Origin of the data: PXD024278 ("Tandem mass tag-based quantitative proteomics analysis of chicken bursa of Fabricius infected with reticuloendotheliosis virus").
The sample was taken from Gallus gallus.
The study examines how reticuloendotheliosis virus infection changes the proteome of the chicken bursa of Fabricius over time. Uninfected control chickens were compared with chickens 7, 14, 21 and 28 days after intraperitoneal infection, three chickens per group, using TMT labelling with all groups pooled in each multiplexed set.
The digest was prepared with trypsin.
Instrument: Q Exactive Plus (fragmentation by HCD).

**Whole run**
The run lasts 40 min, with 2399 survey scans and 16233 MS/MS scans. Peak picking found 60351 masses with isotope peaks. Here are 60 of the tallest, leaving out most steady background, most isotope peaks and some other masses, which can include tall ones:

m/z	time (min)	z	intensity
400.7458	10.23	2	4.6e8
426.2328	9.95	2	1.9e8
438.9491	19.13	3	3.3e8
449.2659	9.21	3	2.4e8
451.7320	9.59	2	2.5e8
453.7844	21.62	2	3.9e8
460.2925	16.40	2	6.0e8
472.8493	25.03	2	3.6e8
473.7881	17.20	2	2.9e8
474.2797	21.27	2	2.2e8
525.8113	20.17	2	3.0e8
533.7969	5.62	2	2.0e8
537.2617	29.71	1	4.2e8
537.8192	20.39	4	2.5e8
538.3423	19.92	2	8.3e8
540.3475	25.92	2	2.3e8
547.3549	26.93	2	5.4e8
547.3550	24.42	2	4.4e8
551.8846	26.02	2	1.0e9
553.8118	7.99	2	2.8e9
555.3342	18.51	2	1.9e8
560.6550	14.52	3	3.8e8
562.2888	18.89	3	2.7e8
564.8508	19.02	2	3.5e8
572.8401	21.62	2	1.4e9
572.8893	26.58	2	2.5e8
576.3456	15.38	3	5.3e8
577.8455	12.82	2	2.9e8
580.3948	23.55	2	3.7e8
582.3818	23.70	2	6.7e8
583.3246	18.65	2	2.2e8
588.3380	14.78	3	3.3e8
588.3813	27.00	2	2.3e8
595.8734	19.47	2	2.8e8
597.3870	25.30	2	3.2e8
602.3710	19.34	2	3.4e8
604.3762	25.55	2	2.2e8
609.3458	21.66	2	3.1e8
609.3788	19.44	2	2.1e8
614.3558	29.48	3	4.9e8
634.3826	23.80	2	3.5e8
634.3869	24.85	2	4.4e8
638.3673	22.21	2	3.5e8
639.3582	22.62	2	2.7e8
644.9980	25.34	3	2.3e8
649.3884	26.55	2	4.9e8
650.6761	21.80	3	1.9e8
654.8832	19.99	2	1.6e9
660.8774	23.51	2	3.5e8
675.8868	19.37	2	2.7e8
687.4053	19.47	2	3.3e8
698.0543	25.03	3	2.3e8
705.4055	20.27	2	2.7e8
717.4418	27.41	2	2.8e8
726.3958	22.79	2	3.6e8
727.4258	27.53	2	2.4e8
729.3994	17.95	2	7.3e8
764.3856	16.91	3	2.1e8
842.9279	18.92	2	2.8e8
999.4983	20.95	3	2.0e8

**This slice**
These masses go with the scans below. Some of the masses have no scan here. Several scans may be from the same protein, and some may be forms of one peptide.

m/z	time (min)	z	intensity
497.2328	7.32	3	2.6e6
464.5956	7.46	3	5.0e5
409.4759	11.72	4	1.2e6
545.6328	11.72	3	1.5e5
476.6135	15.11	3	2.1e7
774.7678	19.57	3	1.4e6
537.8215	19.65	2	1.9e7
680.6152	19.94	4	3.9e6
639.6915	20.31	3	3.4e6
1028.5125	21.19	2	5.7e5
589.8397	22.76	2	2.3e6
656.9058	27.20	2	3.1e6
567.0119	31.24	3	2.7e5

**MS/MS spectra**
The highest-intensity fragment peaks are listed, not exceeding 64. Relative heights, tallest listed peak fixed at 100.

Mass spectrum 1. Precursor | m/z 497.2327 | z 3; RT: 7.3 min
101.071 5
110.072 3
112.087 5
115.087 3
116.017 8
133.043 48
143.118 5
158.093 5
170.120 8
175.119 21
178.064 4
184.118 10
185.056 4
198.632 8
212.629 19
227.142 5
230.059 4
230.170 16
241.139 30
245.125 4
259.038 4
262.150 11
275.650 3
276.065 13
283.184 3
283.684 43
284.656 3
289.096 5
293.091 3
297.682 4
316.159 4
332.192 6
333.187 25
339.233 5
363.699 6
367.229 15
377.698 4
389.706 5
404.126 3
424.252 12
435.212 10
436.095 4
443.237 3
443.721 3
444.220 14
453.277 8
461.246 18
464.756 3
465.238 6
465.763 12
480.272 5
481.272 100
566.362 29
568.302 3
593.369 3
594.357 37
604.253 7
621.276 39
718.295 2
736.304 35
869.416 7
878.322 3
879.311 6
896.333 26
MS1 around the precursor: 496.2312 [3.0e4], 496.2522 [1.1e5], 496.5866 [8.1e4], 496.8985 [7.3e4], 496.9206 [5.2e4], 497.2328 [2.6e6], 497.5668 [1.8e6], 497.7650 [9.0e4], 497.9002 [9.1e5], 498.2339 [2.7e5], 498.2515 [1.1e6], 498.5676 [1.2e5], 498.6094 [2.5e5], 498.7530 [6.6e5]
Candidate sequences:
1. (+229.16)-HGGIC(+57.02)DC(+57.02)QASR: 99%
From: Mitochondrial-processing peptidase subunit alpha (RCJMB04_20l2, Q5ZJ49)
Matched peaks: 481.27 b3; 133.04 Imm-C(cam); 621.28 y5; 594.36 b4; 736.30 y6; 241.14 b3^2; 566.36 a4; 896.33 y7; 333.19 y3; 175.12 y1; 212.63 b2^2; 461.25 y4; 230.17 intact tag; 367.23 b1; 444.22 y4-NH3; 276.07 C(+57.02)D internal; 424.25 b2; 262.15 y2; 435.21 b6^2; 184.12 b1^2; 453.28 a3; 869.42 b6; 604.25 y5-NH3; 879.31 y7-NH3; 158.09 y1-NH3; 339.23 a1; 112.09 Imm-R-NH3; 101.07 Imm-Q; 289.10 C(+57.02)Q internal; 297.68 b4^2; 377.70 b5^2; 245.13 y2-NH3; 436.10 C(+57.02)DC(+57.02) internal; 316.16 y3-NH3; 110.07 Imm-H; 404.13 DC(+57.02)Q internal; 443.24 y4-H2O; 878.32 y7-H2O; 718.30 y6-H2O

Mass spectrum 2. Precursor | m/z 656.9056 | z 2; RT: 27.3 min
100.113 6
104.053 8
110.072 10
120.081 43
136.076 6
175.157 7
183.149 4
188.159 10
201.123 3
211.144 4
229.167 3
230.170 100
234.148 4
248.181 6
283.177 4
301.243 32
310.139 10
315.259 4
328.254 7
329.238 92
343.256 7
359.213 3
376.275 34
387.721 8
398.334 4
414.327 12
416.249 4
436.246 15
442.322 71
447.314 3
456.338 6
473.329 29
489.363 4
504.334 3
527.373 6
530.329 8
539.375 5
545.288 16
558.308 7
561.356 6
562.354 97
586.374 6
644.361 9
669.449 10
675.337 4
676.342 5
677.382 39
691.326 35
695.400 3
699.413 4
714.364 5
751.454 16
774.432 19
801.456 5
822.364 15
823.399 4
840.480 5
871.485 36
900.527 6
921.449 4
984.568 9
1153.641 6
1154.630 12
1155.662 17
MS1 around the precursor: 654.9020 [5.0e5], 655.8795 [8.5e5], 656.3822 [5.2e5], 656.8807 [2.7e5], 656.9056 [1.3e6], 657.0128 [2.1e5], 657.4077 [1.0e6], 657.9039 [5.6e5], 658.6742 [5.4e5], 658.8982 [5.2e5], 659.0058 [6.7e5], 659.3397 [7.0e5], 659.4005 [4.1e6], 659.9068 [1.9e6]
Candidate sequences:
1. (+229.16)-VLPPN(+0.98)WK(+229.16): 99%
From: Small ribosomal subunit protein uS15 (RPS13, Q6ITC7)
Matched peaks: 230.17 intact tag; 562.35 y2; 329.24 b1; 442.32 b2; 677.38 y3; 871.49 y5; 376.28 y1; 301.24 a1; 774.43 y4; 751.45 b5; 436.25 y5^2; 414.33 a2; 310.14 PPN(+0.98) internal; 984.57 y6; 387.72 y4^2; 539.38 b3; 211.14 LP internal; 183.15 LP-CO internal

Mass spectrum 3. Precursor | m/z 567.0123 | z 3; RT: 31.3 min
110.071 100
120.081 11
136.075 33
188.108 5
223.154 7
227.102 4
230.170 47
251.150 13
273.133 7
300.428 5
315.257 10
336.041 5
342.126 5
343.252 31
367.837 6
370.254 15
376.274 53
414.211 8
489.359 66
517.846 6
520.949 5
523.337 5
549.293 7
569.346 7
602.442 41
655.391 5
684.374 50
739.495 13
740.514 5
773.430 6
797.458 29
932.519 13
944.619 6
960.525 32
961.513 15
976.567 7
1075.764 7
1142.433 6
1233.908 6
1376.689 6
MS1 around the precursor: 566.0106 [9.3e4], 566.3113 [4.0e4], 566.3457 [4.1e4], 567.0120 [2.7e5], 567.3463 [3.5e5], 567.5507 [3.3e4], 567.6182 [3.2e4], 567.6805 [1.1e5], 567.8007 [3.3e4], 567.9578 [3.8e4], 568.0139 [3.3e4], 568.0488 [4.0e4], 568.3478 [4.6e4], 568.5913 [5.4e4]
Candidate sequences:
1. (+229.16)-LPEDLYHLIK(+229.16): 99%
From: Small ribosomal subunit protein uS15 (RPS13, Q6ITC7)
Matched peaks: 110.07 Imm-H; 489.36 y2; 376.27 y1; 684.37 b4; 230.17 intact tag; 602.44 y3; 136.08 Imm-Y; 960.53 b6; 343.25 b1; 797.46 b5; 370.25 y4^2; 739.50 y4; 251.15 HL internal; 315.26 a1; 414.21 LYH internal; 569.35 b3; 223.15 HL-CO internal; 549.29 b7^2; 342.13 PED internal; 227.10 PE internal

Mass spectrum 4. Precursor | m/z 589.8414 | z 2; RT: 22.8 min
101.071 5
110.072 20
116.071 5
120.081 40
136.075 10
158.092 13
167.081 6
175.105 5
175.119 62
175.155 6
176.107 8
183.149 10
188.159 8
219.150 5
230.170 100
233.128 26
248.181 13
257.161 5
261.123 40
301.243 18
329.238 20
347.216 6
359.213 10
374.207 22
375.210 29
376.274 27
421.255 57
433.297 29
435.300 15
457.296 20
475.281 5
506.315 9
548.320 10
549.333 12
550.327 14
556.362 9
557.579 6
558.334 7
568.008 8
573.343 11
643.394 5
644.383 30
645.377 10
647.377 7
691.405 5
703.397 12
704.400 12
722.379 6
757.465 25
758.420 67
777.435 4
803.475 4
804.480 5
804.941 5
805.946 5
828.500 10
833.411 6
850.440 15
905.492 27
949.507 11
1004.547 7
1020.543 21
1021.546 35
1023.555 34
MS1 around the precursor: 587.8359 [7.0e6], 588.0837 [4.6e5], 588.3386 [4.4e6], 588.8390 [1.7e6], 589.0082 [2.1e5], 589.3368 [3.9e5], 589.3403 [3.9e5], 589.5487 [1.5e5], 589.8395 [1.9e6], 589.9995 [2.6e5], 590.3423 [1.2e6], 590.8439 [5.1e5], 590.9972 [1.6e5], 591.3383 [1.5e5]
Candidate sequences:
1. (+229.16)-VQVSDFVR: 99%
From: peptidylprolyl isomerase (FKBP9, A0A8V0ZGR2)
Matched peaks: 230.17 intact tag; 758.42 b5; 175.12 y1; 421.26 y3; 120.08 Imm-F; 905.49 b6; 329.24 b1; 457.30 b2; 301.24 a1; 850.44 y7; 158.09 y1-NH3; 556.36 b3; 1004.55 b7; 722.38 y6; 833.41 y7-NH3; 257.16 y2-NH3; 643.39 b4; 101.07 Imm-Q

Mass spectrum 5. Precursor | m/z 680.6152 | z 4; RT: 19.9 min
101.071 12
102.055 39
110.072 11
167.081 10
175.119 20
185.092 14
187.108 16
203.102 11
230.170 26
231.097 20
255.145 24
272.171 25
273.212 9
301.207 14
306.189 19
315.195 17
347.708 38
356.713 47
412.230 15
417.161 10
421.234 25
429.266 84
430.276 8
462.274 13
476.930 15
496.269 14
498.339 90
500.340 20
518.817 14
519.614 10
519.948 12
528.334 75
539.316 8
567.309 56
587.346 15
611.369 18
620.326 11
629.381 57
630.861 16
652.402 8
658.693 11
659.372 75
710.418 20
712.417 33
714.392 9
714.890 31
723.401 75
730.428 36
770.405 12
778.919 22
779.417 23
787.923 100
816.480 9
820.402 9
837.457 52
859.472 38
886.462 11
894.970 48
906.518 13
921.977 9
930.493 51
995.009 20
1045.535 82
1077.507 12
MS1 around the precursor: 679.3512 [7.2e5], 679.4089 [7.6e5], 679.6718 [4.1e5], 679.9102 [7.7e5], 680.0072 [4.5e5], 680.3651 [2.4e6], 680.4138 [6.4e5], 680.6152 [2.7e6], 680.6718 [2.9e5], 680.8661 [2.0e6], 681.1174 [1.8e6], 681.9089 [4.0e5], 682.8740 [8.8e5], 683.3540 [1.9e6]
Candidate sequences:
1. (+229.16)-AQVTTEADVEQGSHLGRPDLLPR at M+1: 99%
From: Phosphatidylinositol-4-phosphate 5-kinase type 1 alpha (PIP5K1A, A0A8V1ALV9)
Matched peaks: 787.92 y14^2; 498.34 y4; 429.27 b2; 1045.54 b8; 528.33 b3; 723.40 y13^2; 659.37 y12^2; 629.38 b4; 837.46 y15^2; 894.97 y16^2; 102.06 Imm-E; 859.47 b6; 730.43 b5; 712.42 b5-H2O; 714.89 y13-NH3^2; 230.17 intact tag; 272.17 y2; 255.15 y2-NH3; 779.42 y14-NH3^2; 778.92 y14-H2O^2; 500.34 a3; 231.10 TE internal; 710.42 y6; 175.12 y1; 995.01 y18^2; 611.37 b4-H2O; 630.86 y11^2; 587.35 y10^2; 301.21 b1; 518.82 y9^2; 185.09 TT-H2O internal; 906.52 y8-NH3; 462.27 y8^2; 101.07 Imm-Q; 110.07 Imm-H; 203.10 TT internal; 886.46 y16-NH3^2; 417.16 TEAD internal; 714.39 y13-H2O^2; 273.21 a1; 921.98 y17-NH3^2

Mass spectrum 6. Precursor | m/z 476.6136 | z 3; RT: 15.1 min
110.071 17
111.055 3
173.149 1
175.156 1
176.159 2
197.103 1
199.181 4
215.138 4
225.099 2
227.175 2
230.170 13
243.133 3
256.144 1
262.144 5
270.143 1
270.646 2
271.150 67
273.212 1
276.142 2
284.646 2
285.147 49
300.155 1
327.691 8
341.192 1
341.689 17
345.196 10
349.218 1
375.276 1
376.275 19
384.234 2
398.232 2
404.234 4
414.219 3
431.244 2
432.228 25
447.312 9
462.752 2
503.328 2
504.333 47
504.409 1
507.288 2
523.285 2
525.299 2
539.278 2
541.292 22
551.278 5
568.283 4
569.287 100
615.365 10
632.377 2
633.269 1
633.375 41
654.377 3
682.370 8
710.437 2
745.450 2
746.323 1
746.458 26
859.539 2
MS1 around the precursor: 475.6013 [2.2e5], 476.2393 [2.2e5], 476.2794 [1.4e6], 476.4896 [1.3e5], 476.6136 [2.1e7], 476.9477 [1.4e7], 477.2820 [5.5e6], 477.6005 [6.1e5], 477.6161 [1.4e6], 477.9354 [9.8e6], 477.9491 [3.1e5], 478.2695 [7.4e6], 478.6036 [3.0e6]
Candidate sequences:
1. (+229.16)-DSHILEGAK(+229.16): 99%
From: SRA stem-loop interacting RNA binding protein (SLIRP, A0A1D5NYU5)
Matched peaks: 569.29 b3; 285.15 b3^2; 504.33 y3; 633.38 y4; 746.46 y5; 432.23 b2; 541.29 a3; 376.28 y1; 110.07 Imm-H; 341.69 b4^2; 230.17 intact tag; 345.20 b1; 615.37 y4-H2O; 447.31 y2; 682.37 b4; 551.28 b3-H2O; 199.18 IL-CO internal; 215.14 LE-CO internal; 404.23 a2; 414.22 b2-H2O; 654.38 a4; 243.13 LE internal; 227.18 IL internal; 276.14 b3-H2O^2; 398.23 b5^2; 462.75 b6^2; 859.54 y6; 225.10 SH internal; 197.10 SH-CO internal; 300.16 LEG internal

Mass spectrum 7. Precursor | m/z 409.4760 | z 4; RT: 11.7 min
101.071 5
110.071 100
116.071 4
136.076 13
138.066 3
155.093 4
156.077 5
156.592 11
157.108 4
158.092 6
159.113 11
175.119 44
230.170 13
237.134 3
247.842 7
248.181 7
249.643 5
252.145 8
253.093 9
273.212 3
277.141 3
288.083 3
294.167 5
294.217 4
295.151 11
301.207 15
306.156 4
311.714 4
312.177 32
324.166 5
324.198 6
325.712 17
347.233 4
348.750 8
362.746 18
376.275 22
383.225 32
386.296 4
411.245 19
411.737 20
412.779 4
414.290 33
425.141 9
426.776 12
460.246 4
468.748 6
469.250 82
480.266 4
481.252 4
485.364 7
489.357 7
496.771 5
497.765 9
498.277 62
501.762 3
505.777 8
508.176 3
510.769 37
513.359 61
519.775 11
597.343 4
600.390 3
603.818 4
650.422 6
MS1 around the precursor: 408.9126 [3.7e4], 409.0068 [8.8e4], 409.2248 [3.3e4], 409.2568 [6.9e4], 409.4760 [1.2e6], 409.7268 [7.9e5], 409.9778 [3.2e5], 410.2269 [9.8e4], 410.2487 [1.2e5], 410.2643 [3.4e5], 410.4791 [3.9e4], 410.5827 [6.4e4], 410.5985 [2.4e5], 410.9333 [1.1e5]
Candidate sequences:
1. (+229.16)-ALVHDGDTVSVHR: 99%
From: Phosphatidylinositol-4-phosphate 5-kinase type 1 alpha (PIP5K1A, A0A8V1ALV9)
Matched peaks: 110.07 Imm-H; 469.25 b7^2; 498.28 y4; 513.36 b3; 175.12 y1; 510.77 b8-H2O^2; 414.29 b2; 383.23 b5^2; 312.18 y2; 411.74 b6^2; 411.25 y3; 325.71 b4^2; 301.21 b1; 230.17 intact tag; 295.15 y2-NH3; 156.59 y2^2; 519.78 b8^2; 253.09 HD internal; 425.14 HDGD internal; 485.36 a3; 158.09 y1-NH3; 650.42 b4; 249.64 y4^2; 324.17 SVH internal; 294.17 y2-H2O; 460.25 b7-H2O^2; 597.34 y5; 386.30 a2; 481.25 y4-NH3; 603.82 b10-H2O^2; 480.27 y4-H2O; 306.16 y11^4; 157.11 y1-H2O; 273.21 a1; 288.08 DGD internal; 237.13 VH internal

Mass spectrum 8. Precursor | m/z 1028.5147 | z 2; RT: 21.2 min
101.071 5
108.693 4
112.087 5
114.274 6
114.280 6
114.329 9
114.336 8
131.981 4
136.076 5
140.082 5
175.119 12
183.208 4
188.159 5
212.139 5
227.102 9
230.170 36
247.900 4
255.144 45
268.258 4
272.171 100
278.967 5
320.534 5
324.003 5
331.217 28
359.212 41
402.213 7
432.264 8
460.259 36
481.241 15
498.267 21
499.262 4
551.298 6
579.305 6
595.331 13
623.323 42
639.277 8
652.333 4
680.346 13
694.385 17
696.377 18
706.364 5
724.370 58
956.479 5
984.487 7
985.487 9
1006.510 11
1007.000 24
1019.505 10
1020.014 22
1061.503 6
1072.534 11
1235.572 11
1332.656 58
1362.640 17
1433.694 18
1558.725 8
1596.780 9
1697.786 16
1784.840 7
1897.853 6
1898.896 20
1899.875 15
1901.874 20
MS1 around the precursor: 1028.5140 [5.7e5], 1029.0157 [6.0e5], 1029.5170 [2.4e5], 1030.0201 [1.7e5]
Candidate sequences:
1. (+229.16)-ETYTPYSYQPVPEPR: 99%
From: Tensin-1 (TNS1, Q04205)
Matched peaks: 272.17 y2; 724.37 b4; 1332.66 y11; 255.14 y2-NH3; 623.32 b3; 359.21 b1; 230.17 intact tag; 460.26 b2; 331.22 a1; 1020.01 precursor-H2O^2 isotope; 498.27 y4; 696.38 a4; 1433.69 y12; 694.39 y6; 1362.64 b9; 481.24 y4-NH3; 595.33 a3; 175.12 y1; 1072.53 y9; 1019.51 precursor-H2O^2; 1596.78 y13; 985.49 b6 isotope; 227.10 PE internal; 639.28 PYSYQ internal; 432.26 a2; 984.49 b6; 1784.84 b13; 706.36 b4-H2O; 101.07 Imm-Q; 136.08 Imm-Y; 112.09 Imm-R-NH3

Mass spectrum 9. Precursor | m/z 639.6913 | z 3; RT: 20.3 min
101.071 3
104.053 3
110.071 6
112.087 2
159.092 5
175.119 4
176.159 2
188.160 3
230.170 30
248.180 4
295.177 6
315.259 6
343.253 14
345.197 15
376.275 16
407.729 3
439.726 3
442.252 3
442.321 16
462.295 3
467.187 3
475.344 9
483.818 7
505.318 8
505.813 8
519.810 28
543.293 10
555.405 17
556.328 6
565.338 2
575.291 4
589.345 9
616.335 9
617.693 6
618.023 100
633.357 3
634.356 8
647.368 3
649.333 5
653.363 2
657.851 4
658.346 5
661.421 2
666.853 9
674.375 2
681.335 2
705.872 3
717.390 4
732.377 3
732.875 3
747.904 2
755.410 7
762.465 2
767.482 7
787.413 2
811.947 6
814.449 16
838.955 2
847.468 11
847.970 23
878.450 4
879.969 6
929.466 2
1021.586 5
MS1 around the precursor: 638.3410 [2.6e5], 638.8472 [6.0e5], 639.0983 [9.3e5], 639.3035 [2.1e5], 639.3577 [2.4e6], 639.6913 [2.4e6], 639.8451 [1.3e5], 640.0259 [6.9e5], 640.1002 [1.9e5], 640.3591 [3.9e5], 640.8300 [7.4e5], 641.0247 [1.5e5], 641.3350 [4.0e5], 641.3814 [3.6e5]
Candidate sequences:
1. (+229.16)-LVIPDRDPM(+15.99)EEK(+229.16) at M+1: 90%
2. (+229.16)-LVIPDRDP(+15.99)MEEK(+229.16) at M+1: 5%
From: Tensin-1 (TNS1, Q04205)
Matched peaks for the leading candidate: 618.02 precursor-CH4SO^3; 230.17 intact tag; 519.81 b7^2; 555.41 b3; 376.28 y1; 814.45 y5-CH4SO; 442.32 b2; 343.25 b1; 543.29 y7-CH4SO^2; 505.32 y2; 634.36 y3; 767.48 b5; 755.41 y11-CH4SO^2; 315.26 a1; 649.33 y9-CH4SO^2; 1021.59 b7-NH3; 878.45 y5; 575.29 y7^2; 633.36 precursor-H2O^3; 439.73 y5^2; 407.73 y5-CH4SO^2; 462.30 b6^2; 104.05 Imm-M; 787.41 y11^2; 681.34 y9^2; 112.09 Imm-R-NH3

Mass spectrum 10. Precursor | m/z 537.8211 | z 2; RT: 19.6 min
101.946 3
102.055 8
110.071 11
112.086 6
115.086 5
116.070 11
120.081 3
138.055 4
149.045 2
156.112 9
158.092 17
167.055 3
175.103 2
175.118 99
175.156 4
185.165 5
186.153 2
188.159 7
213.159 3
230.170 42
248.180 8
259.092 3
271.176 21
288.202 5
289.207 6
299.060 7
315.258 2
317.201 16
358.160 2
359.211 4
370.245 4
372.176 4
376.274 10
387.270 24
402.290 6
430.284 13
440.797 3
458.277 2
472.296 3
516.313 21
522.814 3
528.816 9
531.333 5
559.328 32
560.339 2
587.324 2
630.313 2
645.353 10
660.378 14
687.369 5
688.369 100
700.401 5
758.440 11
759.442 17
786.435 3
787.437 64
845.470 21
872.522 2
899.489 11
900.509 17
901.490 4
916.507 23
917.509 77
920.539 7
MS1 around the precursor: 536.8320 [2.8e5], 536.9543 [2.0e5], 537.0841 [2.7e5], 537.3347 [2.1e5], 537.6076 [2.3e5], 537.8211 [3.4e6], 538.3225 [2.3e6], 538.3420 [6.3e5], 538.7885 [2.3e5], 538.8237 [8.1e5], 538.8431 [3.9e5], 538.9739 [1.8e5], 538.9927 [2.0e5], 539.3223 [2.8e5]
Candidate sequences:
1. (+229.16)-SIEEVIR: 99%
From: Aldehyde dehydrogenase (ALDH1A3, A0A8V0Z2F8)
Matched peaks: 688.37 b4; 175.12 y1; 787.44 b5; 230.17 intact tag; 559.33 b3; 387.27 y3; 516.31 y4; 271.18 y2-NH3; 759.44 a5; 158.09 y1-NH3; 317.20 b1; 660.38 a4; 430.28 b2; 758.44 y6; 645.35 y5; 528.82 precursor-H2O^2; 102.06 Imm-E; 112.09 Imm-R-NH3; 289.21 a1; 402.29 a2; 288.20 y2; 185.17 VI-CO internal; 531.33 a3; 370.25 y3-NH3; 372.18 IEE internal; 259.09 EE internal; 213.16 VI internal; 358.16 EEV internal

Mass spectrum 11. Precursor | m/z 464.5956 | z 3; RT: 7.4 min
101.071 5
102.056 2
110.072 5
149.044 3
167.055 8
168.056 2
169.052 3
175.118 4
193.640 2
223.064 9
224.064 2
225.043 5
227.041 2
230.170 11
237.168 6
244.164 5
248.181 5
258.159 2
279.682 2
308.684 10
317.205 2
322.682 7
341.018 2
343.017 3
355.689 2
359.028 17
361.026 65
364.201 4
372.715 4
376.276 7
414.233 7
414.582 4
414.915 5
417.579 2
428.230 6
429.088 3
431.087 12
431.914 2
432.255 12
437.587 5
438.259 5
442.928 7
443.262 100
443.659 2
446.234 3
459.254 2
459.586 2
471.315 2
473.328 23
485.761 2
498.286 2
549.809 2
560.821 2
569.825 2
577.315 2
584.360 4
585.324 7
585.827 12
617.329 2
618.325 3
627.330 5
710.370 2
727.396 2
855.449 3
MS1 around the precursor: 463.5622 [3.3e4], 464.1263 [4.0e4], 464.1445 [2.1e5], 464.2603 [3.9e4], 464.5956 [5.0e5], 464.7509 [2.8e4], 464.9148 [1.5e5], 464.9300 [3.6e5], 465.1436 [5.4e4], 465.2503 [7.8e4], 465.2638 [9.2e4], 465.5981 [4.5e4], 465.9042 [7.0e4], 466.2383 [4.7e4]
Candidate sequences:
1. (+229.16)-REEM(+15.99)QPK(+229.16): 90%
From: Putative Polycomb group protein ASXL2 (ASXL2, Q5ZM88)
Matched peaks: 443.26 precursor-CH4SO^3; 473.33 y2; 230.17 intact tag; 376.28 y1; 322.68 b3^2; 237.17 y2^2; 627.33 b3-NH3; 101.07 Imm-Q; 584.36 y3-NH3; 855.45 b5-CH4SO; 102.06 Imm-E; 258.16 b2^2; 498.29 b2-NH3; 193.64 b1^2; 727.40 b4-CH4SO

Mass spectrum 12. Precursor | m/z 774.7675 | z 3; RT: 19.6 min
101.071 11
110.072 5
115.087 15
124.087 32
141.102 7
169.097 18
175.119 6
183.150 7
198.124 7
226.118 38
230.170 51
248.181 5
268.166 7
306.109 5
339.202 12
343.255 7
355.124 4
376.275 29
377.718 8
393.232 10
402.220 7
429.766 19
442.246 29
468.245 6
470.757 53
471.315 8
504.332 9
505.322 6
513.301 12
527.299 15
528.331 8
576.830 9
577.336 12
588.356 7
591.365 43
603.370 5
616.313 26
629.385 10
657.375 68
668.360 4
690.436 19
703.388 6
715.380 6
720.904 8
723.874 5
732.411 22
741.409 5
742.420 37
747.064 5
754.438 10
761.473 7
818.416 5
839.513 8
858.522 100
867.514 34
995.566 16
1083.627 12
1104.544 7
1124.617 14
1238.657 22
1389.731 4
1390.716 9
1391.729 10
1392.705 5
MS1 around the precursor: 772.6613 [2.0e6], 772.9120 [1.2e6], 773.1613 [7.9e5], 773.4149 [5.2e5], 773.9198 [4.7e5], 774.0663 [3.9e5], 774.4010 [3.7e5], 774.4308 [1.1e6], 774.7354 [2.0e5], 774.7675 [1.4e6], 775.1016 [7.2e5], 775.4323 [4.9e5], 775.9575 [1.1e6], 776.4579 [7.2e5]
Candidate sequences:
1. (+229.16)-IQGEPIQENPQPAVSQK(+229.16) at M+1: 99%
From: Putative Polycomb group protein ASXL2 (ASXL2, Q5ZM88)
Matched peaks: 858.52 y6; 657.38 b4; 230.17 intact tag; 591.37 y3; 226.12 PQ internal; 867.51 b6; 376.28 y1; 1238.66 b9; 429.77 y6^2; 690.44 y4; 169.10 PA internal; 995.57 b7; 1124.62 b8; 1083.63 y8; 339.20 PIQ internal; 101.07 Imm-Q; 629.39 a4; 754.44 b5; 504.33 y2; 471.32 b2; 839.51 a6; 528.33 b3; 198.12 PQ-CO internal; 268.17 PAV internal; 141.10 PA-CO internal; 761.47 y5; 343.26 b1; 468.25 EPIQ internal

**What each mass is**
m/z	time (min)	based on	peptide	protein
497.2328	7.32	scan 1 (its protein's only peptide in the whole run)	(+229.16)-HGGIC(+57.02)DC(+57.02)QASR	Mitochondrial-processing peptidase subunit alpha (Q5ZJ49) (rests on one peptide)
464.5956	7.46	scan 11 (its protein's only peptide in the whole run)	(+229.16)-REEM(+15.99)QPK(+229.16)	ASXL2 (rests on one peptide)
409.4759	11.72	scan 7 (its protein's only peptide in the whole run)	(+229.16)-ALVHDGDTVSVHR	PIP5K1A (rests on one peptide)
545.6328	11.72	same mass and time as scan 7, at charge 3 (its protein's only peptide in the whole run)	(+229.16)-ALVHDGDTVSVHR	PIP5K1A (rests on one peptide)
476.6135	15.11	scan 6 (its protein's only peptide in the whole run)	(+229.16)-DSHILEGAK(+229.16)	SLIRP (rests on one peptide)
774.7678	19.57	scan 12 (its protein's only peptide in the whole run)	(+229.16)-IQGEPIQENPQPAVSQK(+229.16) at M+1	ASXL2 (rests on one peptide)
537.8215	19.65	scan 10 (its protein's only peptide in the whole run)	(+229.16)-SIEEVIR	ALDH1A3 (rests on one peptide)
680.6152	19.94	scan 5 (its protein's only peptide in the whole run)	(+229.16)-AQVTTEADVEQGSHLGRPDLLPR at M+1	PIP5K1A (rests on one peptide)
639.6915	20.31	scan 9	(+229.16)-LVIPDRDPM(+15.99)EEK(+229.16) at M+1 (site uncertain)	TNS1
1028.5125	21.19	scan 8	(+229.16)-ETYTPYSYQPVPEPR	TNS1
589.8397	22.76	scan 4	(+229.16)-VQVSDFVR	FKBP9
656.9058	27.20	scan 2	(+229.16)-VLPPN(+0.98)WK(+229.16)	RPS13
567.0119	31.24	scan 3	(+229.16)-LPEDLYHLIK(+229.16)	RPS13

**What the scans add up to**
- Scans 2 and 3: 2 peptides of Small ribosomal subunit protein uS15 (RPS13, Q6ITC7). These scans cover residues 84-93 and 134-140 of its 151 residues.
- Scans 5 and 7: 2 peptides of Phosphatidylinositol-4-phosphate 5-kinase type 1 alpha (PIP5K1A, A0A8V1ALV9). These scans cover residues 417-429 and 486-508 of its 592 residues.
- Scans 8 and 9: 2 peptides of Tensin-1 (TNS1, Q04205). These scans cover residues 900-914 and 1577-1588 of its 1744 residues.
- Scans 11 and 12: 2 peptides of Putative Polycomb group protein ASXL2 (ASXL2, Q5ZM88). These scans cover residues 455-461 and 488-504 of its 1412 residues.